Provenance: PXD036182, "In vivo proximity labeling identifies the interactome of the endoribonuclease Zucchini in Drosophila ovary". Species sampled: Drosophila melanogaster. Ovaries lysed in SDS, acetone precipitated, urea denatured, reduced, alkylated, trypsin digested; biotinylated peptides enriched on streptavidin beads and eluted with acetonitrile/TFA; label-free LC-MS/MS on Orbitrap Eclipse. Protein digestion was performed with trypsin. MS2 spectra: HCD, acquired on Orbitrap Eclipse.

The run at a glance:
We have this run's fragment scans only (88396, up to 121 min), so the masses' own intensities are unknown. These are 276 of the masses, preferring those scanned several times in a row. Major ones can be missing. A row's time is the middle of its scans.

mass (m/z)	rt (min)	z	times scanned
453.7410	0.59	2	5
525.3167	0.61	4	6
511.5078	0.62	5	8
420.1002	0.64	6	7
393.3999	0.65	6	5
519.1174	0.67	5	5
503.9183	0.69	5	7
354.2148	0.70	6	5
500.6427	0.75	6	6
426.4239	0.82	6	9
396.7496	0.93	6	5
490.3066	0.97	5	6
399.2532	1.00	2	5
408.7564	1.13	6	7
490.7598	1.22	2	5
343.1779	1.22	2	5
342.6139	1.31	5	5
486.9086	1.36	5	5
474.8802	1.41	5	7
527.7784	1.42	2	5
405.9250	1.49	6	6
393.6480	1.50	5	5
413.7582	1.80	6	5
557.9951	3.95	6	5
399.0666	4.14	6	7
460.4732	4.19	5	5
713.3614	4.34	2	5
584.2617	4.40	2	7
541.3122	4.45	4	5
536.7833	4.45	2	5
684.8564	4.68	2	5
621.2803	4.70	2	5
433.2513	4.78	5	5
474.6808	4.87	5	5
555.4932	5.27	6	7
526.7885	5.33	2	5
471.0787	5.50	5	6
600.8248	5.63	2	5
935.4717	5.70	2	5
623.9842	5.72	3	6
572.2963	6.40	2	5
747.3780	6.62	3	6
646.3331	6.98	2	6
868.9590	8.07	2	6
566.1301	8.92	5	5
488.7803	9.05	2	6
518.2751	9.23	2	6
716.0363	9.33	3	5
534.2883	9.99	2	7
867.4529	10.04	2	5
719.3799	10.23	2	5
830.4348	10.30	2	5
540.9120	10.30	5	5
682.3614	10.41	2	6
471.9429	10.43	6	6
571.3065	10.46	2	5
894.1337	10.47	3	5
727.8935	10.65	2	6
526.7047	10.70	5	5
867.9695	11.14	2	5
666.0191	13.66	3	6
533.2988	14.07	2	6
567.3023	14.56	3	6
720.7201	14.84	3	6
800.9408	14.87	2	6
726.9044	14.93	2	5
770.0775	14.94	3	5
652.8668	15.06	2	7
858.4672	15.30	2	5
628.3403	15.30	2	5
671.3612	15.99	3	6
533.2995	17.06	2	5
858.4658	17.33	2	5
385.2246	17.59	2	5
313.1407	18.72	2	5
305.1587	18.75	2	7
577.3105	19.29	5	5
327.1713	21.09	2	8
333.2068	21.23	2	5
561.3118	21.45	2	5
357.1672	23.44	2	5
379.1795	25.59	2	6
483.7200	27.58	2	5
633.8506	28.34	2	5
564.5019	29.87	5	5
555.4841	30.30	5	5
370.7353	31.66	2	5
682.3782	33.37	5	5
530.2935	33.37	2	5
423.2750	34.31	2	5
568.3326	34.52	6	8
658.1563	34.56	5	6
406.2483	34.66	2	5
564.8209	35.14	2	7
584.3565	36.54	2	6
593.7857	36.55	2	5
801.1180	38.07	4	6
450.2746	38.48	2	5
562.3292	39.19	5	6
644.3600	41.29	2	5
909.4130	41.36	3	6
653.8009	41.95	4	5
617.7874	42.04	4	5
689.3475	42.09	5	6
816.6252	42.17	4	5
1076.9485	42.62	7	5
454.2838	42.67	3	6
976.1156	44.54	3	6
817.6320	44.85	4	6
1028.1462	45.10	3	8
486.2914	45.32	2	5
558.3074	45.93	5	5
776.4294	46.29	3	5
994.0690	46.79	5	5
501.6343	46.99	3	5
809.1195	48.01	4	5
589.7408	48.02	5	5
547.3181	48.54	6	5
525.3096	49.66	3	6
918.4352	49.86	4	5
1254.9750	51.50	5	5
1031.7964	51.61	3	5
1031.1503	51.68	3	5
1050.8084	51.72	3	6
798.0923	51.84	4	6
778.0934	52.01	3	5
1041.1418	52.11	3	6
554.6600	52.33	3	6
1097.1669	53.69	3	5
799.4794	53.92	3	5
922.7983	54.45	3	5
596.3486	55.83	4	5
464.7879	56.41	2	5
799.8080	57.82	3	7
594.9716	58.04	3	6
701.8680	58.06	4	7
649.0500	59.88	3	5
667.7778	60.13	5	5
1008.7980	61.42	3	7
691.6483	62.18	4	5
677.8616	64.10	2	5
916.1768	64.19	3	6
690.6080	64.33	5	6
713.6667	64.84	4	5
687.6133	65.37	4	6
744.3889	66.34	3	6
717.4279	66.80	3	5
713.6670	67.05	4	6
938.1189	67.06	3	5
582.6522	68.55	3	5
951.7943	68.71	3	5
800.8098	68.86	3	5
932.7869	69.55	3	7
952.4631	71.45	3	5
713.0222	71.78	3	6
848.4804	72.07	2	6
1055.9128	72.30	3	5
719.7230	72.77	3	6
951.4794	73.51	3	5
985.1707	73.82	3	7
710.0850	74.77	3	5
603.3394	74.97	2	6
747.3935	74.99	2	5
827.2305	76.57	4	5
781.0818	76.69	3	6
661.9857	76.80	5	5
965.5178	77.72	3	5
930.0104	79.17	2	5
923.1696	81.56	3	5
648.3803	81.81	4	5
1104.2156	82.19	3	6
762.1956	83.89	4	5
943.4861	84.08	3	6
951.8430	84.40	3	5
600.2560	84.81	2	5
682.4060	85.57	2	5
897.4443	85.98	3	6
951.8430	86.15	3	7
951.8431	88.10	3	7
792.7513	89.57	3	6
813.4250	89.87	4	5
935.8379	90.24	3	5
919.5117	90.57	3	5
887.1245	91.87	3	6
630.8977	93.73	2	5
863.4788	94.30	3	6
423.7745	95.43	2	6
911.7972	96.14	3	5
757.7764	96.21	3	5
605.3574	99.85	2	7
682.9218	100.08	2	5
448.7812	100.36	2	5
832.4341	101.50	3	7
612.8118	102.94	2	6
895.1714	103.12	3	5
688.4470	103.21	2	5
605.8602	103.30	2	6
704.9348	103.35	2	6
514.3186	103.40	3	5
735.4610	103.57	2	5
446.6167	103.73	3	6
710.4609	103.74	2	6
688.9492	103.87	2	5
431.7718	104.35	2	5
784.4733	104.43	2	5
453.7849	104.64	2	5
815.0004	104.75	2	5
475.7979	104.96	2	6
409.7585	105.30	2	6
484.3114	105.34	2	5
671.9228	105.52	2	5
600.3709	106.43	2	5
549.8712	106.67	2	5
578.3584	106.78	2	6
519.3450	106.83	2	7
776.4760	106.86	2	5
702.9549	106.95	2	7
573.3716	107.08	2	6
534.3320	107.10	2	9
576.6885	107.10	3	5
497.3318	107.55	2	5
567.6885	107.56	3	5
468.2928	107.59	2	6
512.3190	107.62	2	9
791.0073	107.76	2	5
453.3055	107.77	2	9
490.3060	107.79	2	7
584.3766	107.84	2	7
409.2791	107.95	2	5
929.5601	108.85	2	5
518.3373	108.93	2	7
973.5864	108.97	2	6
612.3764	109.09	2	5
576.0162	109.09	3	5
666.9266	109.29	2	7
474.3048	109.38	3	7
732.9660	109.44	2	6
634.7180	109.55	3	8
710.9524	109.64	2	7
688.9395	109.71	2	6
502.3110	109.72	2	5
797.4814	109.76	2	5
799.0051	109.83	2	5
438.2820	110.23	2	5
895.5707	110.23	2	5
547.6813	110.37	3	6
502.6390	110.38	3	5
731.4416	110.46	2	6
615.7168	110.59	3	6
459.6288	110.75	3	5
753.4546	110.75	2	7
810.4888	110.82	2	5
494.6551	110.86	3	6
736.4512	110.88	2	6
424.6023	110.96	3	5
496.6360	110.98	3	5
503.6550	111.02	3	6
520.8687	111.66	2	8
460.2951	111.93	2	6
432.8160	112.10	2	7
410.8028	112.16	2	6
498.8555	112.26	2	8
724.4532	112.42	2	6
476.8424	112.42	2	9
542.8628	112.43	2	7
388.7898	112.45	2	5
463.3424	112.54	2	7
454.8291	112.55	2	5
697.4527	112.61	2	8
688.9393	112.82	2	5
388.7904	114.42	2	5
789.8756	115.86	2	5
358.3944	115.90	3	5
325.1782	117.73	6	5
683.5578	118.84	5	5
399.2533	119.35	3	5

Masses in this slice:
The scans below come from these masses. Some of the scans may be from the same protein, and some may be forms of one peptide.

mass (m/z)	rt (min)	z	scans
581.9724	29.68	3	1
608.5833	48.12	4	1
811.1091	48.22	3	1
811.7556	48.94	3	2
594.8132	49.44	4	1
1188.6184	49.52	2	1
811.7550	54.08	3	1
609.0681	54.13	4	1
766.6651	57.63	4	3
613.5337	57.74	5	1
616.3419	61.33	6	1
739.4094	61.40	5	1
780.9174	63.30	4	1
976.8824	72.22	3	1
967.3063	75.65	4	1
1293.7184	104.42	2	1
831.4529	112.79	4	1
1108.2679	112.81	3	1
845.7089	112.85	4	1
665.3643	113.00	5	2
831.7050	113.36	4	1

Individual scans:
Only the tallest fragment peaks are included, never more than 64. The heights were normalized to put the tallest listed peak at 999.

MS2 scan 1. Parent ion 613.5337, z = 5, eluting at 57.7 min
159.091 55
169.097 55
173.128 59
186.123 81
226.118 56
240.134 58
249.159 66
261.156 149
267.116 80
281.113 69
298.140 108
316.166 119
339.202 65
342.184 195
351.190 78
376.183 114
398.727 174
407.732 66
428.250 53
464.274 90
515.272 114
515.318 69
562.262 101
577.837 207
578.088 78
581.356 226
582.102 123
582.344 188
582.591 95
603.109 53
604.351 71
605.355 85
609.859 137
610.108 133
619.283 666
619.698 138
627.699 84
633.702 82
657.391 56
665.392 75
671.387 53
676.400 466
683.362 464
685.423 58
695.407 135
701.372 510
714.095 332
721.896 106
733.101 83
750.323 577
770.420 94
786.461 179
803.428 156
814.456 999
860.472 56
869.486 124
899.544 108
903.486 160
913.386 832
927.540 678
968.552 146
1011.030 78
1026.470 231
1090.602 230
Peptide matches:
* VLAAVGAAAYGVSQSLYTVEGGHRAIIFSR - 60%
Source protein: Prohibitin (Phb2, A8DYI6), if the peptide is right
Fragment annotation: y13++ = 721.896, y14++ = 803.428, b10-H2O+ = 869.486, y16++ = 903.486, y18++ = 1011.030

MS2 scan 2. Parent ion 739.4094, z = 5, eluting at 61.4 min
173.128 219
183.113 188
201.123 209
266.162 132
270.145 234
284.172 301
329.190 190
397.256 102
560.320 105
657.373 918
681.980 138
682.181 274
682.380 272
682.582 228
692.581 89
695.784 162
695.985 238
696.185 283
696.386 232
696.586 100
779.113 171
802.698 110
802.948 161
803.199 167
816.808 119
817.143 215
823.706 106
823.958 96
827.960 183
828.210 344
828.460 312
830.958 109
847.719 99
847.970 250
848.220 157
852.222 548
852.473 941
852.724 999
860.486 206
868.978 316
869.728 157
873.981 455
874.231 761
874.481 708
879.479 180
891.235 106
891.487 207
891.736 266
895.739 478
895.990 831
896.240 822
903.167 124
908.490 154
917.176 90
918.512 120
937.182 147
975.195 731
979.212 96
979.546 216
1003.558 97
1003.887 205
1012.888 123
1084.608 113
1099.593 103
Peptide matches:
* ISSPTGSKDLQMINISLRVLSRPDSLNLPYLHK - 90%
Source protein: Prohibitin (Phb2, A8DYI6)
Fragment annotation: a2+ = 173.128, b2-H2O+ = 183.113, b2+ = 201.123, y2-H2O+ = 266.162, b3-H2O+ = 270.145, y2+ = 284.172, y5++ = 329.190, y3+ = 397.256, y4+ = 560.320, y5+ = 657.373, y30^5 = 681.980, y30^5 isotope = 682.181, y30^5 2nd isotope = 682.380, y30^5 3rd isotope = 682.582, y20+++ = 779.113, y21+++ = 816.808, y21+++ isotope = 817.143, y22+++ = 860.486, y23+++ = 903.167, b26+++ = 937.182, b27+++ = 975.195, y25+++ = 979.212, y25+++ isotope = 979.546, b28+++ = 1012.888, y9+ = 1084.608, b30+++ = 1099.593

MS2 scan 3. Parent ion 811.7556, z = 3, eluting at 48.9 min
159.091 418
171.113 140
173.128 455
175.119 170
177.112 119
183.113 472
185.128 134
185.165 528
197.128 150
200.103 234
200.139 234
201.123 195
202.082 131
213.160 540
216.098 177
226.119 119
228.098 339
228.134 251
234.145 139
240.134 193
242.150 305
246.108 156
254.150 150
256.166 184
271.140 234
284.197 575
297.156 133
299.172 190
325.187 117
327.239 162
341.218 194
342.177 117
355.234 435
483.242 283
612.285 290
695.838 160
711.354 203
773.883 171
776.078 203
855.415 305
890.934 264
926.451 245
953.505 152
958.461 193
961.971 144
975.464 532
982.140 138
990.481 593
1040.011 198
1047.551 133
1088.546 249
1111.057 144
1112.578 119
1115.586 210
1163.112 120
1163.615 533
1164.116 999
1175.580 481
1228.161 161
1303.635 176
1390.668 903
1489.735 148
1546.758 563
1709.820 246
Peptide matches:
* VLAAVGAAAYGVSQSLYTVEGGH(cam)R - 70%
Source protein: Prohibitin (Phb2, A8DYI6), if the peptide is right
Fragment annotation: internal AV = 171.113, internal SL-CO = 173.128, y1+ = 175.119, internal SL-H2O = 183.113, internal LA = 185.128, a2+ = 185.165, internal GAA = 200.103, internal SL = 201.123, b2+ = 213.160, internal SQ = 216.098, internal AVG = 228.134, internal AAV = 242.150, internal LAA = 256.166, internal GAAA = 271.140, b3+ = 284.197, internal AAVG = 299.172, a4+ = 327.239, b4+ = 355.234, y4+ = 483.242, y5+ = 612.285, y12++ = 695.838, y6+ = 711.354, y14++ = 773.883, y15++ = 855.415, y16++ = 890.934, y17++ = 926.451, y18++ = 961.971, y8+ = 975.464, y19++ = 990.481, y20++ = 1040.011, y9+ = 1088.546, y22++ = 1111.057, y10+ = 1175.580, y11+ = 1303.635, y12+ = 1390.668, y13+ = 1489.735, y14+ = 1546.758, y15+ = 1709.820

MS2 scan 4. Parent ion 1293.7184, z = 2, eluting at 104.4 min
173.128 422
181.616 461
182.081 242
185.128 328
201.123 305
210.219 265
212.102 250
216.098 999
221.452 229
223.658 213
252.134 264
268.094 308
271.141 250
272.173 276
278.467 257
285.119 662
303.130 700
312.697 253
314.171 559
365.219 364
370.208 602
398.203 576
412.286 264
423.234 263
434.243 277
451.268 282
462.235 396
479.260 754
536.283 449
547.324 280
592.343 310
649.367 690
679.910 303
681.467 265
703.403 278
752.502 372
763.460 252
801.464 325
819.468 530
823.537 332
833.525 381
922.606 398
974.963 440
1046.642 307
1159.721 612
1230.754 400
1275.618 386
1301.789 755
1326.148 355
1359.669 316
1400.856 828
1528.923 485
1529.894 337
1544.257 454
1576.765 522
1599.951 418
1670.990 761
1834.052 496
Peptide matches:
* GGPPGLGIGLKVLAAVGAAAYGVSQSLY - 99%
Source protein: Prohibitin (Phb2, A8DYI6)
Fragment annotation: y1+ = 182.081, b3+ = 212.102, internal GPP = 252.134, internal GAAA = 271.141, internal SQS-H2O = 285.119, internal SQS = 303.130, internal PPGL = 365.219, a6+ = 451.268, b6+ = 479.260, b7+ = 536.283, b8+ = 649.367, b10-H2O+ = 801.464, b10+ = 819.468, b12+ = 1046.642, b13+ = 1159.721, b14+ = 1230.754, b15+ = 1301.789, b16+ = 1400.856, b18+ = 1528.923, b19+ = 1599.951, b20+ = 1670.990, b21+ = 1834.052

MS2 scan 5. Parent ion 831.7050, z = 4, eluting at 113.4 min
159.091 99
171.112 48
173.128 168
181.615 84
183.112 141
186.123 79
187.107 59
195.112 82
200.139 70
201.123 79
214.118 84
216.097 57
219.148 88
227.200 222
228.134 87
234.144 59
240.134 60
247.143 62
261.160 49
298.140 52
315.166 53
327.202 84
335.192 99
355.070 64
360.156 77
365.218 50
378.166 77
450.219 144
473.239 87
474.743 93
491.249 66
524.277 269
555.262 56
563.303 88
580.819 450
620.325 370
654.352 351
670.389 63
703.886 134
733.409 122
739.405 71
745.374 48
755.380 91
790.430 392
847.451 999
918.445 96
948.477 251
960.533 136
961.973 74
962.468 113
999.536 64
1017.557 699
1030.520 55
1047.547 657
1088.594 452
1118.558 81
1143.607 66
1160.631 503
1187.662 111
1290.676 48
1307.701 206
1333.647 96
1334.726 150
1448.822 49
Peptide matches:
* GGPPGLGIGLKVLAAVGAAAYGVSQSLYTVEGGHR at M+1 - 60%
Source protein: Prohibitin (Phb2, A8DYI6), if the peptide is right
Fragment annotation: y5+ = 555.262, y14++ = 745.374, y7+ = 755.380, y8+ = 918.445, y19++ = 961.973, y19++ isotope = 962.468, y10+ = 1118.558, y12+ = 1333.647

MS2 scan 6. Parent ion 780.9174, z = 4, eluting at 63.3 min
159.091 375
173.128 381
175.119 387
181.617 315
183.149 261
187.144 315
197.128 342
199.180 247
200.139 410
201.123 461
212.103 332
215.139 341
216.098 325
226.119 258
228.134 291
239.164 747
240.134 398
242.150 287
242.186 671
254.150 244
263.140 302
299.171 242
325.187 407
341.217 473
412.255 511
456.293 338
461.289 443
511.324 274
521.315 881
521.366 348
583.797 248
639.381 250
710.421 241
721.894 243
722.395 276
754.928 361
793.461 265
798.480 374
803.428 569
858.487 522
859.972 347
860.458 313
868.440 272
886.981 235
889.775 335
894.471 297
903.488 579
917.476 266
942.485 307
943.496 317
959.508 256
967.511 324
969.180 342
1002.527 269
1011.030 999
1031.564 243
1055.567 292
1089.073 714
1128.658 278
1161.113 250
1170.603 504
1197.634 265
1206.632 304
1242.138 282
Peptide matches:
* (cam)-VLAAVGAAAYGVSQSLYTVEGGHRAIIFSR - 40%
Source protein: Prohibitin (Phb2, A8DYI6), if the peptide is right
Fragment annotation: y1+ = 175.119, internal AVG = 228.134, internal AAV = 242.150, a2+ = 242.186, internal AAVG = 299.171, b3+ = 341.217, b4+ = 412.255, b5+ = 511.324, b7+ = 639.381, b8+ = 710.421, y13++ = 721.894, y13++ isotope = 722.395, y14++ = 803.428, y15++ = 859.972, y16-H2O++ = 894.471, y16++ = 903.488, y17++ = 967.511, y18-NH3++ = 1002.527, y18++ = 1011.030, y20++ = 1089.073, y21++ = 1170.603

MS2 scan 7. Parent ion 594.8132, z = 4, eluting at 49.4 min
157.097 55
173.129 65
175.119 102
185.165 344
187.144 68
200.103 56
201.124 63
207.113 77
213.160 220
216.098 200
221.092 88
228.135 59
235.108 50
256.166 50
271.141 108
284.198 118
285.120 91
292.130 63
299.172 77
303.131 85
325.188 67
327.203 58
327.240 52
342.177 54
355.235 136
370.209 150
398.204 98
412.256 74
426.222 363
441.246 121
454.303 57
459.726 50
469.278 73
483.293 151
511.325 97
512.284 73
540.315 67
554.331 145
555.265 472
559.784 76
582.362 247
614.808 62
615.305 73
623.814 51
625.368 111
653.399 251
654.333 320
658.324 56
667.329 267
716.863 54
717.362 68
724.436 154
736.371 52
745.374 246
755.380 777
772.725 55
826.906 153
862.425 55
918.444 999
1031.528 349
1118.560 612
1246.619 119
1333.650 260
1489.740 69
Peptide matches:
* VLAAVGAAAYGVSQSLYTVEGGHR - 99%
Source protein: Prohibitin (Phb2, A8DYI6)
Fragment annotation: internal VG = 157.097, internal SL-CO = 173.129, y1+ = 175.119, a2+ = 185.165, internal GAA = 200.103, internal SL = 201.124, internal AY-CO = 207.113, b2+ = 213.160, internal SQ = 216.098, internal YG = 221.092, internal AVG = 228.135, internal AY = 235.108, internal LAA = 256.166, internal GAAA = 271.141, b3+ = 284.198, internal SQS-H2O = 285.120, internal AYG = 292.130, internal AAVG = 299.172, internal SQS = 303.131, a4+ = 327.240, b4+ = 355.235, y4+ = 426.222, b5+ = 454.303, y8++ = 459.726, b6+ = 511.325, y5+ = 555.265, y10++ = 559.784, b7+ = 582.362, y11-H2O++ = 614.808, y11-NH3++ = 615.305, y11++ = 623.814, b8+ = 653.399, y6+ = 654.333, y12-H2O++ = 658.324, y12++ = 667.329, y13++ = 716.863, y13++ isotope = 717.362, b9+ = 724.436, y14-H2O++ = 736.371, y14++ = 745.374, y7+ = 755.380, y15++ = 826.906, y16++ = 862.425, y8+ = 918.444, y9+ = 1031.528, y10+ = 1118.560, y11+ = 1246.619, y12+ = 1333.650, y14+ = 1489.740

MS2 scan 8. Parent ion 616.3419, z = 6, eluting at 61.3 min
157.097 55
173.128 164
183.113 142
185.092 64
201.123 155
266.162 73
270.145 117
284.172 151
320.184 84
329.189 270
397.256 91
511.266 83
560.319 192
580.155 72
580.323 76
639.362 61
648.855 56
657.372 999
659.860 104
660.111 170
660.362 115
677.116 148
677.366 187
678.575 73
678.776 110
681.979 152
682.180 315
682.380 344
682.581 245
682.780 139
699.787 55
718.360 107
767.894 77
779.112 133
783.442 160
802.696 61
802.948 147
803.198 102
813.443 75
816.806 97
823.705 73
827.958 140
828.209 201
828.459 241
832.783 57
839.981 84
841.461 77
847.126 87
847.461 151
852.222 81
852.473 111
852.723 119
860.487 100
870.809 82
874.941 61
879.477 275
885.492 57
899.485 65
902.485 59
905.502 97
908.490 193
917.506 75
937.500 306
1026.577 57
The same neutral mass as scan 2, at another charge and at about the same time. Shared peaks include scan 2's y2+, y3+, y4+, y5+, y5++, y20+++, y21+++ and y22+++.
Peptide matches:
* ISSPTGSKDLQMINISLRVLSRPDSLNLPYLHK - 90%
Source protein: Prohibitin (Phb2, A8DYI6)
Fragment annotation: a2+ = 173.128, b2-H2O+ = 183.113, b2+ = 201.123, y2-H2O+ = 266.162, b3-H2O+ = 270.145, y2+ = 284.172, y5++ = 329.189, y3+ = 397.256, internal PYLH = 511.266, y4+ = 560.319, y11++ = 648.855, y5+ = 657.372, y20+++ = 779.112, y21+++ = 816.806, y22+++ = 860.487, b25+++ = 899.485

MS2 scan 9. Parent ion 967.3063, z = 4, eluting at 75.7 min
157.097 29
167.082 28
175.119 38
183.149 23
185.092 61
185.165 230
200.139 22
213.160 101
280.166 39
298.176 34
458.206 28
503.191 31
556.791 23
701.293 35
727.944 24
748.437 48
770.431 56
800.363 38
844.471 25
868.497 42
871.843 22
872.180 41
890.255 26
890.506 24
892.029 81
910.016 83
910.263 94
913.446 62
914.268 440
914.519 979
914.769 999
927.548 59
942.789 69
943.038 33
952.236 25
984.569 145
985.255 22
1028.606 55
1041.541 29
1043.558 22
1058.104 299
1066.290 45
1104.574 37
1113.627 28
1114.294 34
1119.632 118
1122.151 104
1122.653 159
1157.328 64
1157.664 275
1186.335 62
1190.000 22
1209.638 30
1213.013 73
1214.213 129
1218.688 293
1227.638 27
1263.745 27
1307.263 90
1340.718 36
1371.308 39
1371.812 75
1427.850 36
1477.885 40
Peptide matches:
* VLPSIC(cam)NEVLKSVIAKFNASQLITQRQQVSLLIR - 99%
Source protein: Prohibitin (Phb2, A8DYI6)
Fragment annotation: y1+ = 175.119, a2+ = 185.165, b2+ = 213.160, internal LPS-H2O = 280.166, internal LPS = 298.176, internal PSIC(cam) = 458.206, internal C(cam)NEV = 503.191, internal PSIC(cam)NE = 701.293, y12++ = 727.944, y19+++ = 748.437, y23+++ = 871.843, y23+++ isotope = 872.180, y15++ = 892.029, b8+ = 913.446, y32++++ = 914.268, y32++++ isotope = 914.519, y32++++ 2nd isotope = 914.769, y16++ = 927.548, y25+++ = 952.236, y17++ = 984.569, y26+++ = 985.255, y18++ = 1058.104, y28+++ = 1066.290, y29+++ = 1119.632, y19++ = 1122.151, y19++ isotope = 1122.653, y30+++ = 1157.328, y20++ = 1157.664, y31+++ = 1186.335, y21++ = 1214.213, y32+++ = 1218.688, y22++ = 1263.745, y23++ = 1307.263, b12+ = 1340.718, y24++ = 1371.308, y24++ isotope = 1371.812, y25++ = 1427.850

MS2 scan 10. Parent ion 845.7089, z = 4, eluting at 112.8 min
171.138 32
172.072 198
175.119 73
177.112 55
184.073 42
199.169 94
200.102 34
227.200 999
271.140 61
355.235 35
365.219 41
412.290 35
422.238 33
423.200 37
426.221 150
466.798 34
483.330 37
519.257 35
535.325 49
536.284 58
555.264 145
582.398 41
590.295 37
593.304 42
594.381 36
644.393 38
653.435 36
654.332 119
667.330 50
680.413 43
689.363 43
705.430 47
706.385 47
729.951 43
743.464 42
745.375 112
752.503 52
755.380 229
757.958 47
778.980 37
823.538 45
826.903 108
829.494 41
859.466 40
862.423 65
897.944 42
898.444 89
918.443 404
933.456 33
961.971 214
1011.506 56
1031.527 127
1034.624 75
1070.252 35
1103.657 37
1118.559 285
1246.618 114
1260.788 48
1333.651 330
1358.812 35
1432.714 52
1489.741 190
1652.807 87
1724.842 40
Compared with scan 7, this peptide measures about 1003.58 Da heavier. The peaks in common include scan 7's y10+, y11+, y12+, y12++, y14+, y14++, y15++ and y16++. Shifted by that mass: scan 7's b4+ to 1358.812 (b15+ here).
Peptide matches:
* (cam)-GGPPGLGIGLKVLAAVGAAAYGVSQSLYTVEGGHR - 70%
Source protein: Prohibitin (Phb2, A8DYI6), if the peptide is right
Fragment annotation: b2+ = 172.072, y1+ = 175.119, internal GAA = 200.102, internal GAAA = 271.140, internal VLAA = 355.235, internal PPGL = 365.219, internal IGLK = 412.290, internal PPGLG = 422.238, b5+ = 423.200, y4+ = 426.221, internal PPGLGI = 535.325, b6+ = 536.284, y5+ = 555.264, b7+ = 593.304, b14++ = 644.393, y6+ = 654.332, y12++ = 667.330, b8+ = 706.385, y14++ = 745.375, y7+ = 755.380, b17++ = 757.958, y15++ = 826.903, y16++ = 862.423, y17++ = 897.944, y17++ isotope = 898.444, y8+ = 918.443, y18++ = 933.456, y19++ = 961.971, y20++ = 1011.506, y9+ = 1031.527, y33+++ = 1070.252, b12+ = 1103.657, y10+ = 1118.559, y11+ = 1246.618, y12+ = 1333.651, b15+ = 1358.812, y13+ = 1432.714, y14+ = 1489.741, y15+ = 1652.807

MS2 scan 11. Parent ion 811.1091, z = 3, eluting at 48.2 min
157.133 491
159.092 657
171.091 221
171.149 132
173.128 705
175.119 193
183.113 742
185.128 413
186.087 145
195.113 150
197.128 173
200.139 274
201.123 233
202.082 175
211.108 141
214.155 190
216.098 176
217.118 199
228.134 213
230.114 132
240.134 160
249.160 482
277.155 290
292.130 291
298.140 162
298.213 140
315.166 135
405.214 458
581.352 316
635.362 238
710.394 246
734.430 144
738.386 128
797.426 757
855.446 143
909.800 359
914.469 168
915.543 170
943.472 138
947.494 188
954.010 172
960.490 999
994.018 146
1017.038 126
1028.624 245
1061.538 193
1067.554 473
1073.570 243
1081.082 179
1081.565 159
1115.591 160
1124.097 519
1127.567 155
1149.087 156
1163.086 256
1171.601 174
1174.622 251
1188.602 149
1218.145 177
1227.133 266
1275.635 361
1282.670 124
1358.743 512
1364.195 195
Peptide matches:
* AIIFSRLGGIQSDIYSEGLHVR - 99%
Source protein: Prohibitin (Phb2, A8DYI6)
Fragment annotation: a2+ = 157.133, y1+ = 175.119, b2+ = 185.128, internal LGG = 228.134, b3+ = 298.213, y5+ = 581.352, y6+ = 710.394, y7+ = 797.426, b9+ = 915.543, y8+ = 960.490, y18++ = 994.018, b10+ = 1028.624, y19++ = 1067.554, y9+ = 1073.570, y20-NH3++ = 1115.591, y20++ = 1124.097, y10+ = 1188.602, y11+ = 1275.635, b13+ = 1358.743

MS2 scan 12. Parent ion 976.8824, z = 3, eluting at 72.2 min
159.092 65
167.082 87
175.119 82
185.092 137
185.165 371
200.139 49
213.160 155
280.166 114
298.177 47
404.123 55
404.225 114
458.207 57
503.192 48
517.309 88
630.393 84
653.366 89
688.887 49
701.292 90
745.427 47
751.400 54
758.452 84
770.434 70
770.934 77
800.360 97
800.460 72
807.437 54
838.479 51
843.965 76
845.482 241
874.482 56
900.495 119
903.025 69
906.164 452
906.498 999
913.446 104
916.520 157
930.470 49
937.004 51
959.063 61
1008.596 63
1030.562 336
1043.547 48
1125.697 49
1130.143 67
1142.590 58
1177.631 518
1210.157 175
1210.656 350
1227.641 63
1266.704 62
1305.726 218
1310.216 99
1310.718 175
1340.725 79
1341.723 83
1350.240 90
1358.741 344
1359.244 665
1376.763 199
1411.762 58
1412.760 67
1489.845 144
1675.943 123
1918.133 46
Relative to scan 9, this peptide measures about 937.57 Da lighter. The peaks in common include scan 9's b2+, b8+, b12+ and y1+. Moved by the same mass, divided by the ion's charge: that scan's y19++ to 653.366 (y11++ here), y20++ to 688.887 (y12++ here), y21++ to 745.427 (y13++ here), y23++ to 838.479 (y15++ here), y25++ to 959.063 (y17++ here).
Peptide matches:
* VLPSIC(cam)NEVLKSVIAKFNASQLITQR - 99%
Source protein: Prohibitin (Phb2, A8DYI6)
Fragment annotation: internal PS-H2O = 167.082, y1+ = 175.119, internal PS = 185.092, a2+ = 185.165, internal AK = 200.139, b2+ = 213.160, internal LPS-H2O = 280.166, internal LPS = 298.177, internal C(cam)NE = 404.123, y3+ = 404.225, internal PSIC(cam) = 458.207, internal C(cam)NEV = 503.192, y4+ = 517.309, y5+ = 630.393, y11++ = 653.366, y12++ = 688.887, internal PSIC(cam)NE = 701.292, y13++ = 745.427, y6+ = 758.452, y15++ = 838.479, y7+ = 845.482, y24+++ = 906.164, y24+++ isotope = 906.498, b8+ = 913.446, y8+ = 916.520, y17++ = 959.063, y18++ = 1008.596, y9+ = 1030.562, y20++ = 1130.143, y10+ = 1177.631, y21++ = 1210.157, y21++ isotope = 1210.656, y22++ = 1266.704, y11+ = 1305.726, y23++ = 1310.216, y23++ isotope = 1310.718, b12+ = 1340.725, b12+ isotope = 1341.723, y24-NH3++ = 1350.240, y24++ = 1358.741, y24++ isotope = 1359.244, y12+ = 1376.763, y13+ = 1489.845, y15+ = 1675.943

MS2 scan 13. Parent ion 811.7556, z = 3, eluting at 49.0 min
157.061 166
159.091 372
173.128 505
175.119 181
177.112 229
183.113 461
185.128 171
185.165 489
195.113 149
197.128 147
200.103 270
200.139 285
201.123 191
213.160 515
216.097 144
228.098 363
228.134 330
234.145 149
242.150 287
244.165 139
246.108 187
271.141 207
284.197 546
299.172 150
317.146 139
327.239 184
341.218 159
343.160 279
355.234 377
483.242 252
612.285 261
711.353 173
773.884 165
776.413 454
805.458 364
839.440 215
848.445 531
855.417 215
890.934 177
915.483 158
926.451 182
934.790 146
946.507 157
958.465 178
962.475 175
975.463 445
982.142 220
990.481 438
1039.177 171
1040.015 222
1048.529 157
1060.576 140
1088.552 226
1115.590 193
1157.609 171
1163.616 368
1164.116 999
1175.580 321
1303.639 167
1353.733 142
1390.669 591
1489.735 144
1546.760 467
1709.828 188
Relative to scan 7, this peptide measures about 57.02 Da heavier. The peaks in common include that scan's b2+, b3+, b4+ and y1+. Moved by the same mass: that scan's y4+ to 483.242, y5+ to 612.285, y6+ to 711.353, y8+ to 975.463, y9+ to 1088.552.
Peptide matches:
* VLAAVGAAAYGVSQSLYTVEGGH(cam)R - 70%
Source protein: Prohibitin (Phb2, A8DYI6), if the peptide is right
Fragment annotation: y1+ = 175.119, a2+ = 185.165, internal GAA = 200.103, b2+ = 213.160, internal AVG = 228.134, internal AAV = 242.150, internal GAAA = 271.141, b3+ = 284.197, internal AAVG = 299.172, a4+ = 327.239, internal VEGG = 343.160, b4+ = 355.234, y4+ = 483.242, y5+ = 612.285, y6+ = 711.353, y14++ = 773.884, y15++ = 855.417, y16++ = 890.934, y17++ = 926.451, y8+ = 975.463, y19++ = 990.481, y20++ = 1040.015, y9+ = 1088.552, y10+ = 1175.580, y11+ = 1303.639, y12+ = 1390.669, y13+ = 1489.735, y14+ = 1546.760, y15+ = 1709.828

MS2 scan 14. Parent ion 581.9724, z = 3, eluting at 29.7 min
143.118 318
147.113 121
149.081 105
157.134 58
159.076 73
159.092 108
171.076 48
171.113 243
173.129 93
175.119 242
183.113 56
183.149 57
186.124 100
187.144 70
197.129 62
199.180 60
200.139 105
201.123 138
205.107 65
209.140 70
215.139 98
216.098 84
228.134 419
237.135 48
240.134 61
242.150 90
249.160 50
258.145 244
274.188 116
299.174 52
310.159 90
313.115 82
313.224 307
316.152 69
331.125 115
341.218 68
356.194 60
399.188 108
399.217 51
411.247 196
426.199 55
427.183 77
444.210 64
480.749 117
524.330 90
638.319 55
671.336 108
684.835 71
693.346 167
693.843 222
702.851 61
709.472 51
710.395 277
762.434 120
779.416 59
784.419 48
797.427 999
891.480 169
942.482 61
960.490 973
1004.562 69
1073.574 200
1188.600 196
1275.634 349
Against scan 11, this peptide measures about 687.41 Da lighter. Recurring here: scan 11's y1+, y6+, y7+, y8+, y9+, y10+ and y11+. Shifted by that mass: that scan's b9+ to 228.134 (b3+ here), b10+ to 341.218 (b4+ here), b13+ to 671.336 (b7+ here).
Peptide matches:
* LGGIQSDIYSEGLHVR - 99%
Source protein: Prohibitin (Phb2, A8DYI6)
Fragment annotation: a2+ = 143.118, b2+ = 171.113, y1+ = 175.119, a3+ = 200.139, internal HV-CO = 209.140, internal QS = 216.098, b3+ = 228.134, internal HV = 237.135, internal IQ = 242.150, y2+ = 274.188, internal GIQ = 299.174, internal QSD-H2O = 313.115, a4+ = 313.224, internal SDI = 316.152, internal QSD = 331.125, b4+ = 341.218, internal GGIQ = 356.194, y7++ = 399.217, y3+ = 411.247, internal IQSD = 444.210, y8++ = 480.749, y4+ = 524.330, y11++ = 638.319, b7+ = 671.336, y12-H2O++ = 693.346, y12-NH3++ = 693.843, y6+ = 710.395, y7-H2O+ = 779.416, b8+ = 784.419, y7+ = 797.427, y8-H2O+ = 942.482, y8+ = 960.490, y9+ = 1073.574, y10+ = 1188.600, y11+ = 1275.634

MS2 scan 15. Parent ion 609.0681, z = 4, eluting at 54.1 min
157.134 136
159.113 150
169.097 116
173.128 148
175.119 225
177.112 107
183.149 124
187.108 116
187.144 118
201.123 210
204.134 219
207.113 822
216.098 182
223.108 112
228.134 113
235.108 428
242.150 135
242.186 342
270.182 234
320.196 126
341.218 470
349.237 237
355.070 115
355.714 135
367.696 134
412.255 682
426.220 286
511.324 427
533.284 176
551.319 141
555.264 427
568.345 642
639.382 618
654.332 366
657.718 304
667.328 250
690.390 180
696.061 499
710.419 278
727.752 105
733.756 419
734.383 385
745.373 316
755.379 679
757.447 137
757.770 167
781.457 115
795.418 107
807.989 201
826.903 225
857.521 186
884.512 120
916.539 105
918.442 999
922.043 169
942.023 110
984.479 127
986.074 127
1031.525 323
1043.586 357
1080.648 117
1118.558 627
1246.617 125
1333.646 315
Compared with scan 7, the neutral mass is about 57.02 Da heavier. Shared peaks include scan 7's y8+, y9+, y10+, y11+, y12+, y12++, y14++ and y15++. Moved by the same mass: that scan's b2+ to 270.182, b3+ to 341.218, b4+ to 412.255, b5+ to 511.324, b6+ to 568.345.
Peptide matches:
* (cam)-VLAAVGAAAYGVSQSLYTVEGGHR - 75%
Source protein: Prohibitin (Phb2, A8DYI6), if the peptide is right
Fragment annotation: internal VS-CO = 159.113, internal VS-H2O = 169.097, internal SL-CO = 173.128, y1+ = 175.119, internal VS = 187.108, internal SL = 201.123, internal AY-CO = 207.113, internal SQ = 216.098, internal AVG = 228.134, internal AY = 235.108, internal AAV = 242.150, a2+ = 242.186, b2+ = 270.182, b3+ = 341.218, b4+ = 412.255, y4+ = 426.220, b5+ = 511.324, y5+ = 555.264, b6+ = 568.345, b7+ = 639.382, y6+ = 654.332, y12++ = 667.328, b8+ = 710.419, y14++ = 745.373, y7+ = 755.379, b9+ = 781.457, y15++ = 826.903, y8+ = 918.442, y9+ = 1031.525, y10+ = 1118.558, y11+ = 1246.617, y12+ = 1333.646

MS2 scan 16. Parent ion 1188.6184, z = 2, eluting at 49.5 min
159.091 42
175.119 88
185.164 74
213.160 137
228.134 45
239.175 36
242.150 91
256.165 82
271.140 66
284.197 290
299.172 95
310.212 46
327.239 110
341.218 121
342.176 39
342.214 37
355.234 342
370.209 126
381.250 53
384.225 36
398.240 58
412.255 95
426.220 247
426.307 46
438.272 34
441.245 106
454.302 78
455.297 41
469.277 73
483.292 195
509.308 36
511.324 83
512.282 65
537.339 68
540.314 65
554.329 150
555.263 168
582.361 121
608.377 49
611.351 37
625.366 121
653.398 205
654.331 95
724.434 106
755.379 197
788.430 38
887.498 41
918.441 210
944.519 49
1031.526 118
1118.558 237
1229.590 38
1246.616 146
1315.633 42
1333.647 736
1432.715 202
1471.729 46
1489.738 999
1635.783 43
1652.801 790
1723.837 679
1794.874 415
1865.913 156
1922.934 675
Same neutral mass as scan 7, in a different charge state and at about the same time. The peaks in common include scan 7's y6+, y7+, y8+, y9+, y10+, y11+, y12+ and y14+.
Peptide matches:
* VLAAVGAAAYGVSQSLYTVEGGHR - 99%
Source protein: Prohibitin (Phb2, A8DYI6)
Fragment annotation: y1+ = 175.119, a2+ = 185.164, b2+ = 213.160, internal AVG = 228.134, internal AAV = 242.150, internal LAA = 256.165, internal GAAA = 271.140, b3+ = 284.197, internal AAVG = 299.172, a4+ = 327.239, b4+ = 355.234, y4+ = 426.220, a5+ = 426.307, b5+ = 454.302, b6+ = 511.324, y5+ = 555.263, b7+ = 582.361, b8+ = 653.398, y6+ = 654.331, b9+ = 724.434, y7+ = 755.379, b10+ = 887.498, y8+ = 918.441, b11+ = 944.519, y9+ = 1031.526, y10+ = 1118.558, y11-NH3+ = 1229.590, y11+ = 1246.616, y12-H2O+ = 1315.633, y12+ = 1333.647, y13+ = 1432.715, y14-H2O+ = 1471.729, y14+ = 1489.738, y15-NH3+ = 1635.783, y15+ = 1652.801, y16+ = 1723.837, y17+ = 1794.874, y18+ = 1865.913, y19+ = 1922.934

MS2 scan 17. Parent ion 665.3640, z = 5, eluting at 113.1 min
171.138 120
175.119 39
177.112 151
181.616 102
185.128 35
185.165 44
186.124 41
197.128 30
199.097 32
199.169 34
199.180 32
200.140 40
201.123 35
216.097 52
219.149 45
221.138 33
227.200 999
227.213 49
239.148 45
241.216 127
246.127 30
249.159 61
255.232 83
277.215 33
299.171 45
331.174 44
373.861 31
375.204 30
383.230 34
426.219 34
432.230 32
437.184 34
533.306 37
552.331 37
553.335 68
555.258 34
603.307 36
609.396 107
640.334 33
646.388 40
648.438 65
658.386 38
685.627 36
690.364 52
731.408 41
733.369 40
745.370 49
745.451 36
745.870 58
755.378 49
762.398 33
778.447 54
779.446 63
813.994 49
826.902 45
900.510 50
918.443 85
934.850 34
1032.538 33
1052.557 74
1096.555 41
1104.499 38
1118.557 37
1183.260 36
Compared with scan 7, the neutral mass is about 946.56 Da heavier. Recurring here: that scan's y1+, y4+, y5+, y7+, y8+, y10+, y14++ and y15++.
Peptide matches:
* GGPPGLGIGLKVLAAVGAAAYGVSQSLYTVEGGHR - 60%
Source protein: Prohibitin (Phb2, A8DYI6), if the peptide is right
Fragment annotation: y1+ = 175.119, y4+ = 426.219, y5+ = 555.258, y14++ = 745.370, y14++ isotope = 745.870, y7+ = 755.378, y15++ = 826.902, y8+ = 918.443, y10+ = 1118.557

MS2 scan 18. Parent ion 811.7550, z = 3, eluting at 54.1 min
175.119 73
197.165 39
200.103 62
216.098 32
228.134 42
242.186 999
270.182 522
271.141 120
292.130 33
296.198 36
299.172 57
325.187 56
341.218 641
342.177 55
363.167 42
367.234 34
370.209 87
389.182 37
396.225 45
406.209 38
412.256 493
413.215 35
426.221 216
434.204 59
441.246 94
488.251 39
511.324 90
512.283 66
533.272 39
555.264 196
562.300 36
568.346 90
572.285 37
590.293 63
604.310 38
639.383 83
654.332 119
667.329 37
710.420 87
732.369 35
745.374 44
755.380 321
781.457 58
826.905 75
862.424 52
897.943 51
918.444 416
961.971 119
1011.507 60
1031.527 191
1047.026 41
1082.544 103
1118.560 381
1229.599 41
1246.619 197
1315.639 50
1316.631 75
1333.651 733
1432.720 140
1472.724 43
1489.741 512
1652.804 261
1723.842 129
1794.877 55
Relative to scan 7, the neutral mass is about 57.02 Da heavier. Shared peaks include that scan's y10+, y11+, y12+, y12++, y14+, y14++, y15++ and y16++. Shifted by that mass: scan 7's b2+ to 270.182, b3+ to 341.218, b4+ to 412.256, b5+ to 511.324, b6+ to 568.346.
Peptide matches:
* (cam)-VLAAVGAAAYGVSQSLYTVEGGHR - 70%
Source protein: Prohibitin (Phb2, A8DYI6), if the peptide is right
Fragment annotation: y1+ = 175.119, internal GAA = 200.103, internal SQ = 216.098, internal AVG = 228.134, a2+ = 242.186, b2+ = 270.182, internal GAAA = 271.141, internal AYG = 292.130, internal AAVG = 299.172, b3+ = 341.218, internal AAYG = 363.167, b4+ = 412.256, y4+ = 426.221, b5+ = 511.324, y5+ = 555.264, b6+ = 568.346, b7+ = 639.383, y6+ = 654.332, y12++ = 667.329, b8+ = 710.420, y14++ = 745.374, y7+ = 755.380, b9+ = 781.457, y15++ = 826.905, y16++ = 862.424, y17++ = 897.943, y8+ = 918.444, y19++ = 961.971, y20++ = 1011.507, y9+ = 1031.527, y21++ = 1047.026, y22++ = 1082.544, y10+ = 1118.560, y11-NH3+ = 1229.599, y11+ = 1246.619, y12-H2O+ = 1315.639, y12-NH3+ = 1316.631, y12+ = 1333.651, y13+ = 1432.720, y14-NH3+ = 1472.724, y14+ = 1489.741, y15+ = 1652.804, y16+ = 1723.842, y17+ = 1794.877

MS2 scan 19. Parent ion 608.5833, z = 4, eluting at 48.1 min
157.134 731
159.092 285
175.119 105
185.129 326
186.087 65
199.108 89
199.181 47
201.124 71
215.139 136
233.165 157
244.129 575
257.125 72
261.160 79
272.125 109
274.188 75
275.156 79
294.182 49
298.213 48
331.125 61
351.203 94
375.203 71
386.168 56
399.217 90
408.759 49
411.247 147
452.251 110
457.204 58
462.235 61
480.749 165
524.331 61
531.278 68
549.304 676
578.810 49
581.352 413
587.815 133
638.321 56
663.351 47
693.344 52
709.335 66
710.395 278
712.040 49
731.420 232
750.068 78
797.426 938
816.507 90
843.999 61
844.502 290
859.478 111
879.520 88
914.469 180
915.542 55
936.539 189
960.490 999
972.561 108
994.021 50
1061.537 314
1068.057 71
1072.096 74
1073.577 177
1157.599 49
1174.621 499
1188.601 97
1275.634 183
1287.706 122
Same neutral mass as scan 11, at another charge and at about the same time. Shared peaks include scan 11's y5+, y6+, y7+, y8+, y9+, y10+, y11+ and y18++.
Peptide matches:
* AIIFSRLGGIQSDIYSEGLHVR - 99%
Source protein: Prohibitin (Phb2, A8DYI6)
Fragment annotation: a2+ = 157.134, y1+ = 175.119, b2+ = 185.129, internal IF-CO = 233.165, internal IF = 261.160, y2+ = 274.188, b3+ = 298.213, internal QSD = 331.125, y7++ = 399.217, y3+ = 411.247, y8++ = 480.749, y4+ = 524.331, y5+ = 581.352, y11++ = 638.321, y12-H2O++ = 693.344, y6+ = 710.395, y19+++ = 712.040, y7+ = 797.426, b9+ = 915.542, y8+ = 960.490, y18++ = 994.021, y9+ = 1073.577, y10+ = 1188.601, y11+ = 1275.634

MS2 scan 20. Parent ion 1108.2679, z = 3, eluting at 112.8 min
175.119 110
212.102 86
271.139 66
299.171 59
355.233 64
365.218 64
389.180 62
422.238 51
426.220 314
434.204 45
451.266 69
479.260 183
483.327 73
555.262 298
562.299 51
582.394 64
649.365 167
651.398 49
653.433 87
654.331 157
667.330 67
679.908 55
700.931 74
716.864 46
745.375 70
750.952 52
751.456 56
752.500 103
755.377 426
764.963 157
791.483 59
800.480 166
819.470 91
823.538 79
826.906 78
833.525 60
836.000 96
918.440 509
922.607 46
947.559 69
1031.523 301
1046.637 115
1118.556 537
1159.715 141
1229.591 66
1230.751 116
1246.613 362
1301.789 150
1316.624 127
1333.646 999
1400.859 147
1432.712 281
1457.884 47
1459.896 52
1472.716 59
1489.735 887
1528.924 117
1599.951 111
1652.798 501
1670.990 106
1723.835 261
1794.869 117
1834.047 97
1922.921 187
Compared with scan 4, the neutral mass is about 736.36 Da heavier. Recurring here: scan 4's b13+, b14+, b15+, b16+, b18+, b19+, b20+ and b21+. Moved by the same mass: that scan's y1+ to 918.440 (y8+ here).
Peptide matches:
* GGPPGLGIGLKVLAAVGAAAYGVSQSLYTVEGGHR - 99%
Source protein: Prohibitin (Phb2, A8DYI6)
Fragment annotation: y1+ = 175.119, b3+ = 212.102, internal GAAA = 271.139, internal AAVG = 299.171, internal VLAA = 355.233, internal PPGL = 365.218, internal PPGLG = 422.238, y4+ = 426.220, a6+ = 451.266, b6+ = 479.260, y5+ = 555.262, b8+ = 649.365, b15++ = 651.398, y6+ = 654.331, y12++ = 667.330, b16++ = 700.931, y13++ = 716.864, y14++ = 745.375, y7+ = 755.377, b18++ = 764.963, b19++ = 800.480, b10+ = 819.470, y15++ = 826.906, b20++ = 836.000, y8+ = 918.440, b11+ = 947.559, y9+ = 1031.523, b12+ = 1046.637, y10+ = 1118.556, b13+ = 1159.715, y11-NH3+ = 1229.591, b14+ = 1230.751, y11+ = 1246.613, b15+ = 1301.789, y12-NH3+ = 1316.624, y12+ = 1333.646, b16+ = 1400.859, y13+ = 1432.712, b17+ = 1457.884, y14-NH3+ = 1472.716, y14+ = 1489.735, b18+ = 1528.924, b19+ = 1599.951, y15+ = 1652.798, b20+ = 1670.990, y16+ = 1723.835, y17+ = 1794.869, b21+ = 1834.047, y19+ = 1922.921

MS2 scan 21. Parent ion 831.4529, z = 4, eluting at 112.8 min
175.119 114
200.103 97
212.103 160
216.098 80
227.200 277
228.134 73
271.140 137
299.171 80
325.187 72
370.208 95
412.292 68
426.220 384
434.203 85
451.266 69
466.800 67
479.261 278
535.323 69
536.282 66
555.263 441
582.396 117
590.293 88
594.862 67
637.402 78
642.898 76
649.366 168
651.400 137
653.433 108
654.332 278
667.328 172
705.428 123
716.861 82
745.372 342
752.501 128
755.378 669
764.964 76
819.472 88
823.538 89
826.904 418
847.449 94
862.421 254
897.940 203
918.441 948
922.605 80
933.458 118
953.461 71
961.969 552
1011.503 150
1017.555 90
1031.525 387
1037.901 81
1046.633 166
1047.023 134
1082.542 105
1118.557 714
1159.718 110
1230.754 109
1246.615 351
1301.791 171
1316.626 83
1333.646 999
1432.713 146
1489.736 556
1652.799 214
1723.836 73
Same neutral mass as scan 20, at another charge and at about the same time. Shared peaks include scan 20's y12++, y13+, y13++, y14+, y14++, y15+, y15++ and y16+.
Peptide matches:
* GGPPGLGIGLKVLAAVGAAAYGVSQSLYTVEGGHR - 99%
Source protein: Prohibitin (Phb2, A8DYI6)
Fragment annotation: y1+ = 175.119, internal GAA = 200.103, b3+ = 212.103, internal SQ = 216.098, internal GLG = 228.134, internal GAAA = 271.140, internal AAVG = 299.171, internal PGLG = 325.187, internal IGLK = 412.292, y4+ = 426.220, a6+ = 451.266, b6+ = 479.261, internal PPGLGI = 535.323, b7+ = 536.282, y5+ = 555.263, b8+ = 649.366, b15++ = 651.400, y6+ = 654.332, y12++ = 667.328, y13++ = 716.861, y14++ = 745.372, y7+ = 755.378, b18++ = 764.964, b10+ = 819.472, y15++ = 826.904, y16++ = 862.421, y17++ = 897.940, y8+ = 918.441, y18++ = 933.458, y19-NH3++ = 953.461, y19++ = 961.969, y20++ = 1011.503, y9+ = 1031.525, y32+++ = 1037.901, b12+ = 1046.633, y21++ = 1047.023, y22++ = 1082.542, y10+ = 1118.557, b13+ = 1159.718, b14+ = 1230.754, y11+ = 1246.615, b15+ = 1301.791, y12-NH3+ = 1316.626, y12+ = 1333.646, y13+ = 1432.713, y14+ = 1489.736, y15+ = 1652.799, y16+ = 1723.836

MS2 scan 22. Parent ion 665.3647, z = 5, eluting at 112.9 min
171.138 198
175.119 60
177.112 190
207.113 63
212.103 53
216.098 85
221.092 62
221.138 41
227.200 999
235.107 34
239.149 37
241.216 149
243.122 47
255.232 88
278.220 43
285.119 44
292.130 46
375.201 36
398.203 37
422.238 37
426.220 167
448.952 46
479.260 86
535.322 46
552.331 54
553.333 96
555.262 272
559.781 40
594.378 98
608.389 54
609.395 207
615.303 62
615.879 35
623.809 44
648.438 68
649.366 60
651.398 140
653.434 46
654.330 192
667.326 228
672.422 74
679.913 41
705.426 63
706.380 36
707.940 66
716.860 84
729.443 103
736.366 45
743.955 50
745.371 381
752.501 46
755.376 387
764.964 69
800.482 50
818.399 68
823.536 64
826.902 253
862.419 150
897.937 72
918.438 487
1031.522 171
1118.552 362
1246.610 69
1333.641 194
Same neutral mass as scan 21, in a different charge state and at about the same time. The peaks in common include that scan's y11+, y12+, y12++, y13++, y14++, y15++, y16++ and y17++.
Peptide matches:
* GGPPGLGIGLKVLAAVGAAAYGVSQSLYTVEGGHR - 99%
Source protein: Prohibitin (Phb2, A8DYI6)
Fragment annotation: y1+ = 175.119, internal AY-CO = 207.113, b3+ = 212.103, internal SQ = 216.098, internal YG = 221.092, internal AY = 235.107, internal AYG = 292.130, internal PPGLG = 422.238, y4+ = 426.220, b6+ = 479.260, internal PPGLGI = 535.322, y5+ = 555.262, y10++ = 559.781, y11-NH3++ = 615.303, b14++ = 615.879, y11++ = 623.809, b8+ = 649.366, b15++ = 651.398, y6+ = 654.330, y12++ = 667.326, b9+ = 706.380, y13++ = 716.860, b17++ = 729.443, y14-H2O++ = 736.366, y14++ = 745.371, y7+ = 755.376, b18++ = 764.964, b19++ = 800.482, y15++ = 826.902, y16++ = 862.419, y17++ = 897.937, y8+ = 918.438, y9+ = 1031.522, y10+ = 1118.552, y11+ = 1246.610, y12+ = 1333.641

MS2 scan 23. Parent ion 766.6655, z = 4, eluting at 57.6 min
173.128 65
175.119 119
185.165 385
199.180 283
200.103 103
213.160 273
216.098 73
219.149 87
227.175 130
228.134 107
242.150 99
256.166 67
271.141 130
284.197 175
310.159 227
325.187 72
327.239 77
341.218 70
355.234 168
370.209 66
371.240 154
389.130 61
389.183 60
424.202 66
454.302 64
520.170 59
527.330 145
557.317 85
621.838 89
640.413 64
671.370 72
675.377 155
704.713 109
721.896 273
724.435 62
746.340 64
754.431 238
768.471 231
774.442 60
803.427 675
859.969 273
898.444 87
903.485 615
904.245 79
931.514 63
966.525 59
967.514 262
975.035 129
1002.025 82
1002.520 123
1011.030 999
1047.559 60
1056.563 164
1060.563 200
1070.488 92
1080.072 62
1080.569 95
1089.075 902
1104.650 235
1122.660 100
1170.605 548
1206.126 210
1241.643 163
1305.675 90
Compared with scan 7, the neutral mass is about 687.41 Da heavier. Recurring here: that scan's b2+, b3+, b4+, b5+, b9+ and y1+. Moved by the same mass, divided by the ion's charge: scan 7's y8++ to 803.427 (y14++ here), y10++ to 903.485 (y16++ here), y11++ to 967.514 (y17++ here), y12++ to 1011.030 (y18++ here), y13++ to 1060.563 (y19++ here).
Peptide matches:
* VLAAVGAAAYGVSQSLYTVEGGHRAIIFSR - 99%
Source protein: Prohibitin (Phb2, A8DYI6)
Fragment annotation: y1+ = 175.119, a2+ = 185.165, internal II-CO = 199.180, internal GAA = 200.103, b2+ = 213.160, internal SQ = 216.098, internal II = 227.175, internal AVG = 228.134, internal AAV = 242.150, internal LAA = 256.166, internal GAAA = 271.141, b3+ = 284.197, a4+ = 327.239, b4+ = 355.234, b5+ = 454.302, y10++ = 557.317, y11++ = 621.838, y12++ = 671.370, y13++ = 721.896, b9+ = 724.435, y14++ = 803.427, y15++ = 859.969, y16++ = 903.485, y17++ = 967.514, y18-H2O++ = 1002.025, y18-NH3++ = 1002.520, y18++ = 1011.030, y19++ = 1060.563, y20-H2O++ = 1080.072, y20-NH3++ = 1080.569, y20++ = 1089.075, y21++ = 1170.605, y22++ = 1206.126, y23++ = 1241.643, y25++ = 1305.675

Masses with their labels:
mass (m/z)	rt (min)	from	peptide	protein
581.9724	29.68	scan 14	LGGIQSDIYSEGLHVR	Phb2
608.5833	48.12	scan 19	AIIFSRLGGIQSDIYSEGLHVR	Phb2
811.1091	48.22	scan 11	AIIFSRLGGIQSDIYSEGLHVR	Phb2
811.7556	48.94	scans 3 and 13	VLAAVGAAAYGVSQSLYTVEGGH(cam)R (uncertain)	Phb2, if the peptide is right
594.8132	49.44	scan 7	VLAAVGAAAYGVSQSLYTVEGGHR	Phb2
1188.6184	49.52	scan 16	VLAAVGAAAYGVSQSLYTVEGGHR	Phb2
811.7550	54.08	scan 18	(cam)-VLAAVGAAAYGVSQSLYTVEGGHR (uncertain)	Phb2, if the peptide is right
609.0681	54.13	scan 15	(cam)-VLAAVGAAAYGVSQSLYTVEGGHR (uncertain)	Phb2, if the peptide is right
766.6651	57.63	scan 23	VLAAVGAAAYGVSQSLYTVEGGHRAIIFSR	Phb2
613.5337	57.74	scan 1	VLAAVGAAAYGVSQSLYTVEGGHRAIIFSR (uncertain)	Phb2, if the peptide is right
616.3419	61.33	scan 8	ISSPTGSKDLQMINISLRVLSRPDSLNLPYLHK	Phb2
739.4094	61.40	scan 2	ISSPTGSKDLQMINISLRVLSRPDSLNLPYLHK	Phb2
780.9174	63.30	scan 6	(cam)-VLAAVGAAAYGVSQSLYTVEGGHRAIIFSR (only a guess)	Phb2, if the peptide is right
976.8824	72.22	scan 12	VLPSIC(cam)NEVLKSVIAKFNASQLITQR	Phb2
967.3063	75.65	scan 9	VLPSIC(cam)NEVLKSVIAKFNASQLITQRQQVSLLIR	Phb2
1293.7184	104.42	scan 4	GGPPGLGIGLKVLAAVGAAAYGVSQSLY	Phb2
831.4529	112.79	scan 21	GGPPGLGIGLKVLAAVGAAAYGVSQSLYTVEGGHR	Phb2
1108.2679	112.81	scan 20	GGPPGLGIGLKVLAAVGAAAYGVSQSLYTVEGGHR	Phb2
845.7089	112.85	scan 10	(cam)-GGPPGLGIGLKVLAAVGAAAYGVSQSLYTVEGGHR (uncertain)	Phb2, if the peptide is right
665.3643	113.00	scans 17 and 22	GGPPGLGIGLKVLAAVGAAAYGVSQSLYTVEGGHR	Phb2
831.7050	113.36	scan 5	GGPPGLGIGLKVLAAVGAAAYGVSQSLYTVEGGHR at M+1 (uncertain)	Phb2, if the peptide is right

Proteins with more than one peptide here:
- Scans 2, 4, 7, 8, 9, 11, 12, 14, 16, 19, 20, 21, 22 and 23: 9 peptides of Prohibitin (Phb2, A8DYI6). These scans cover residues 16-72, 91-123 and 133-166 of its 338 residues. Scans 1, 3, 5, 6, 10, 13, 15, 17 and 18 may belong here too.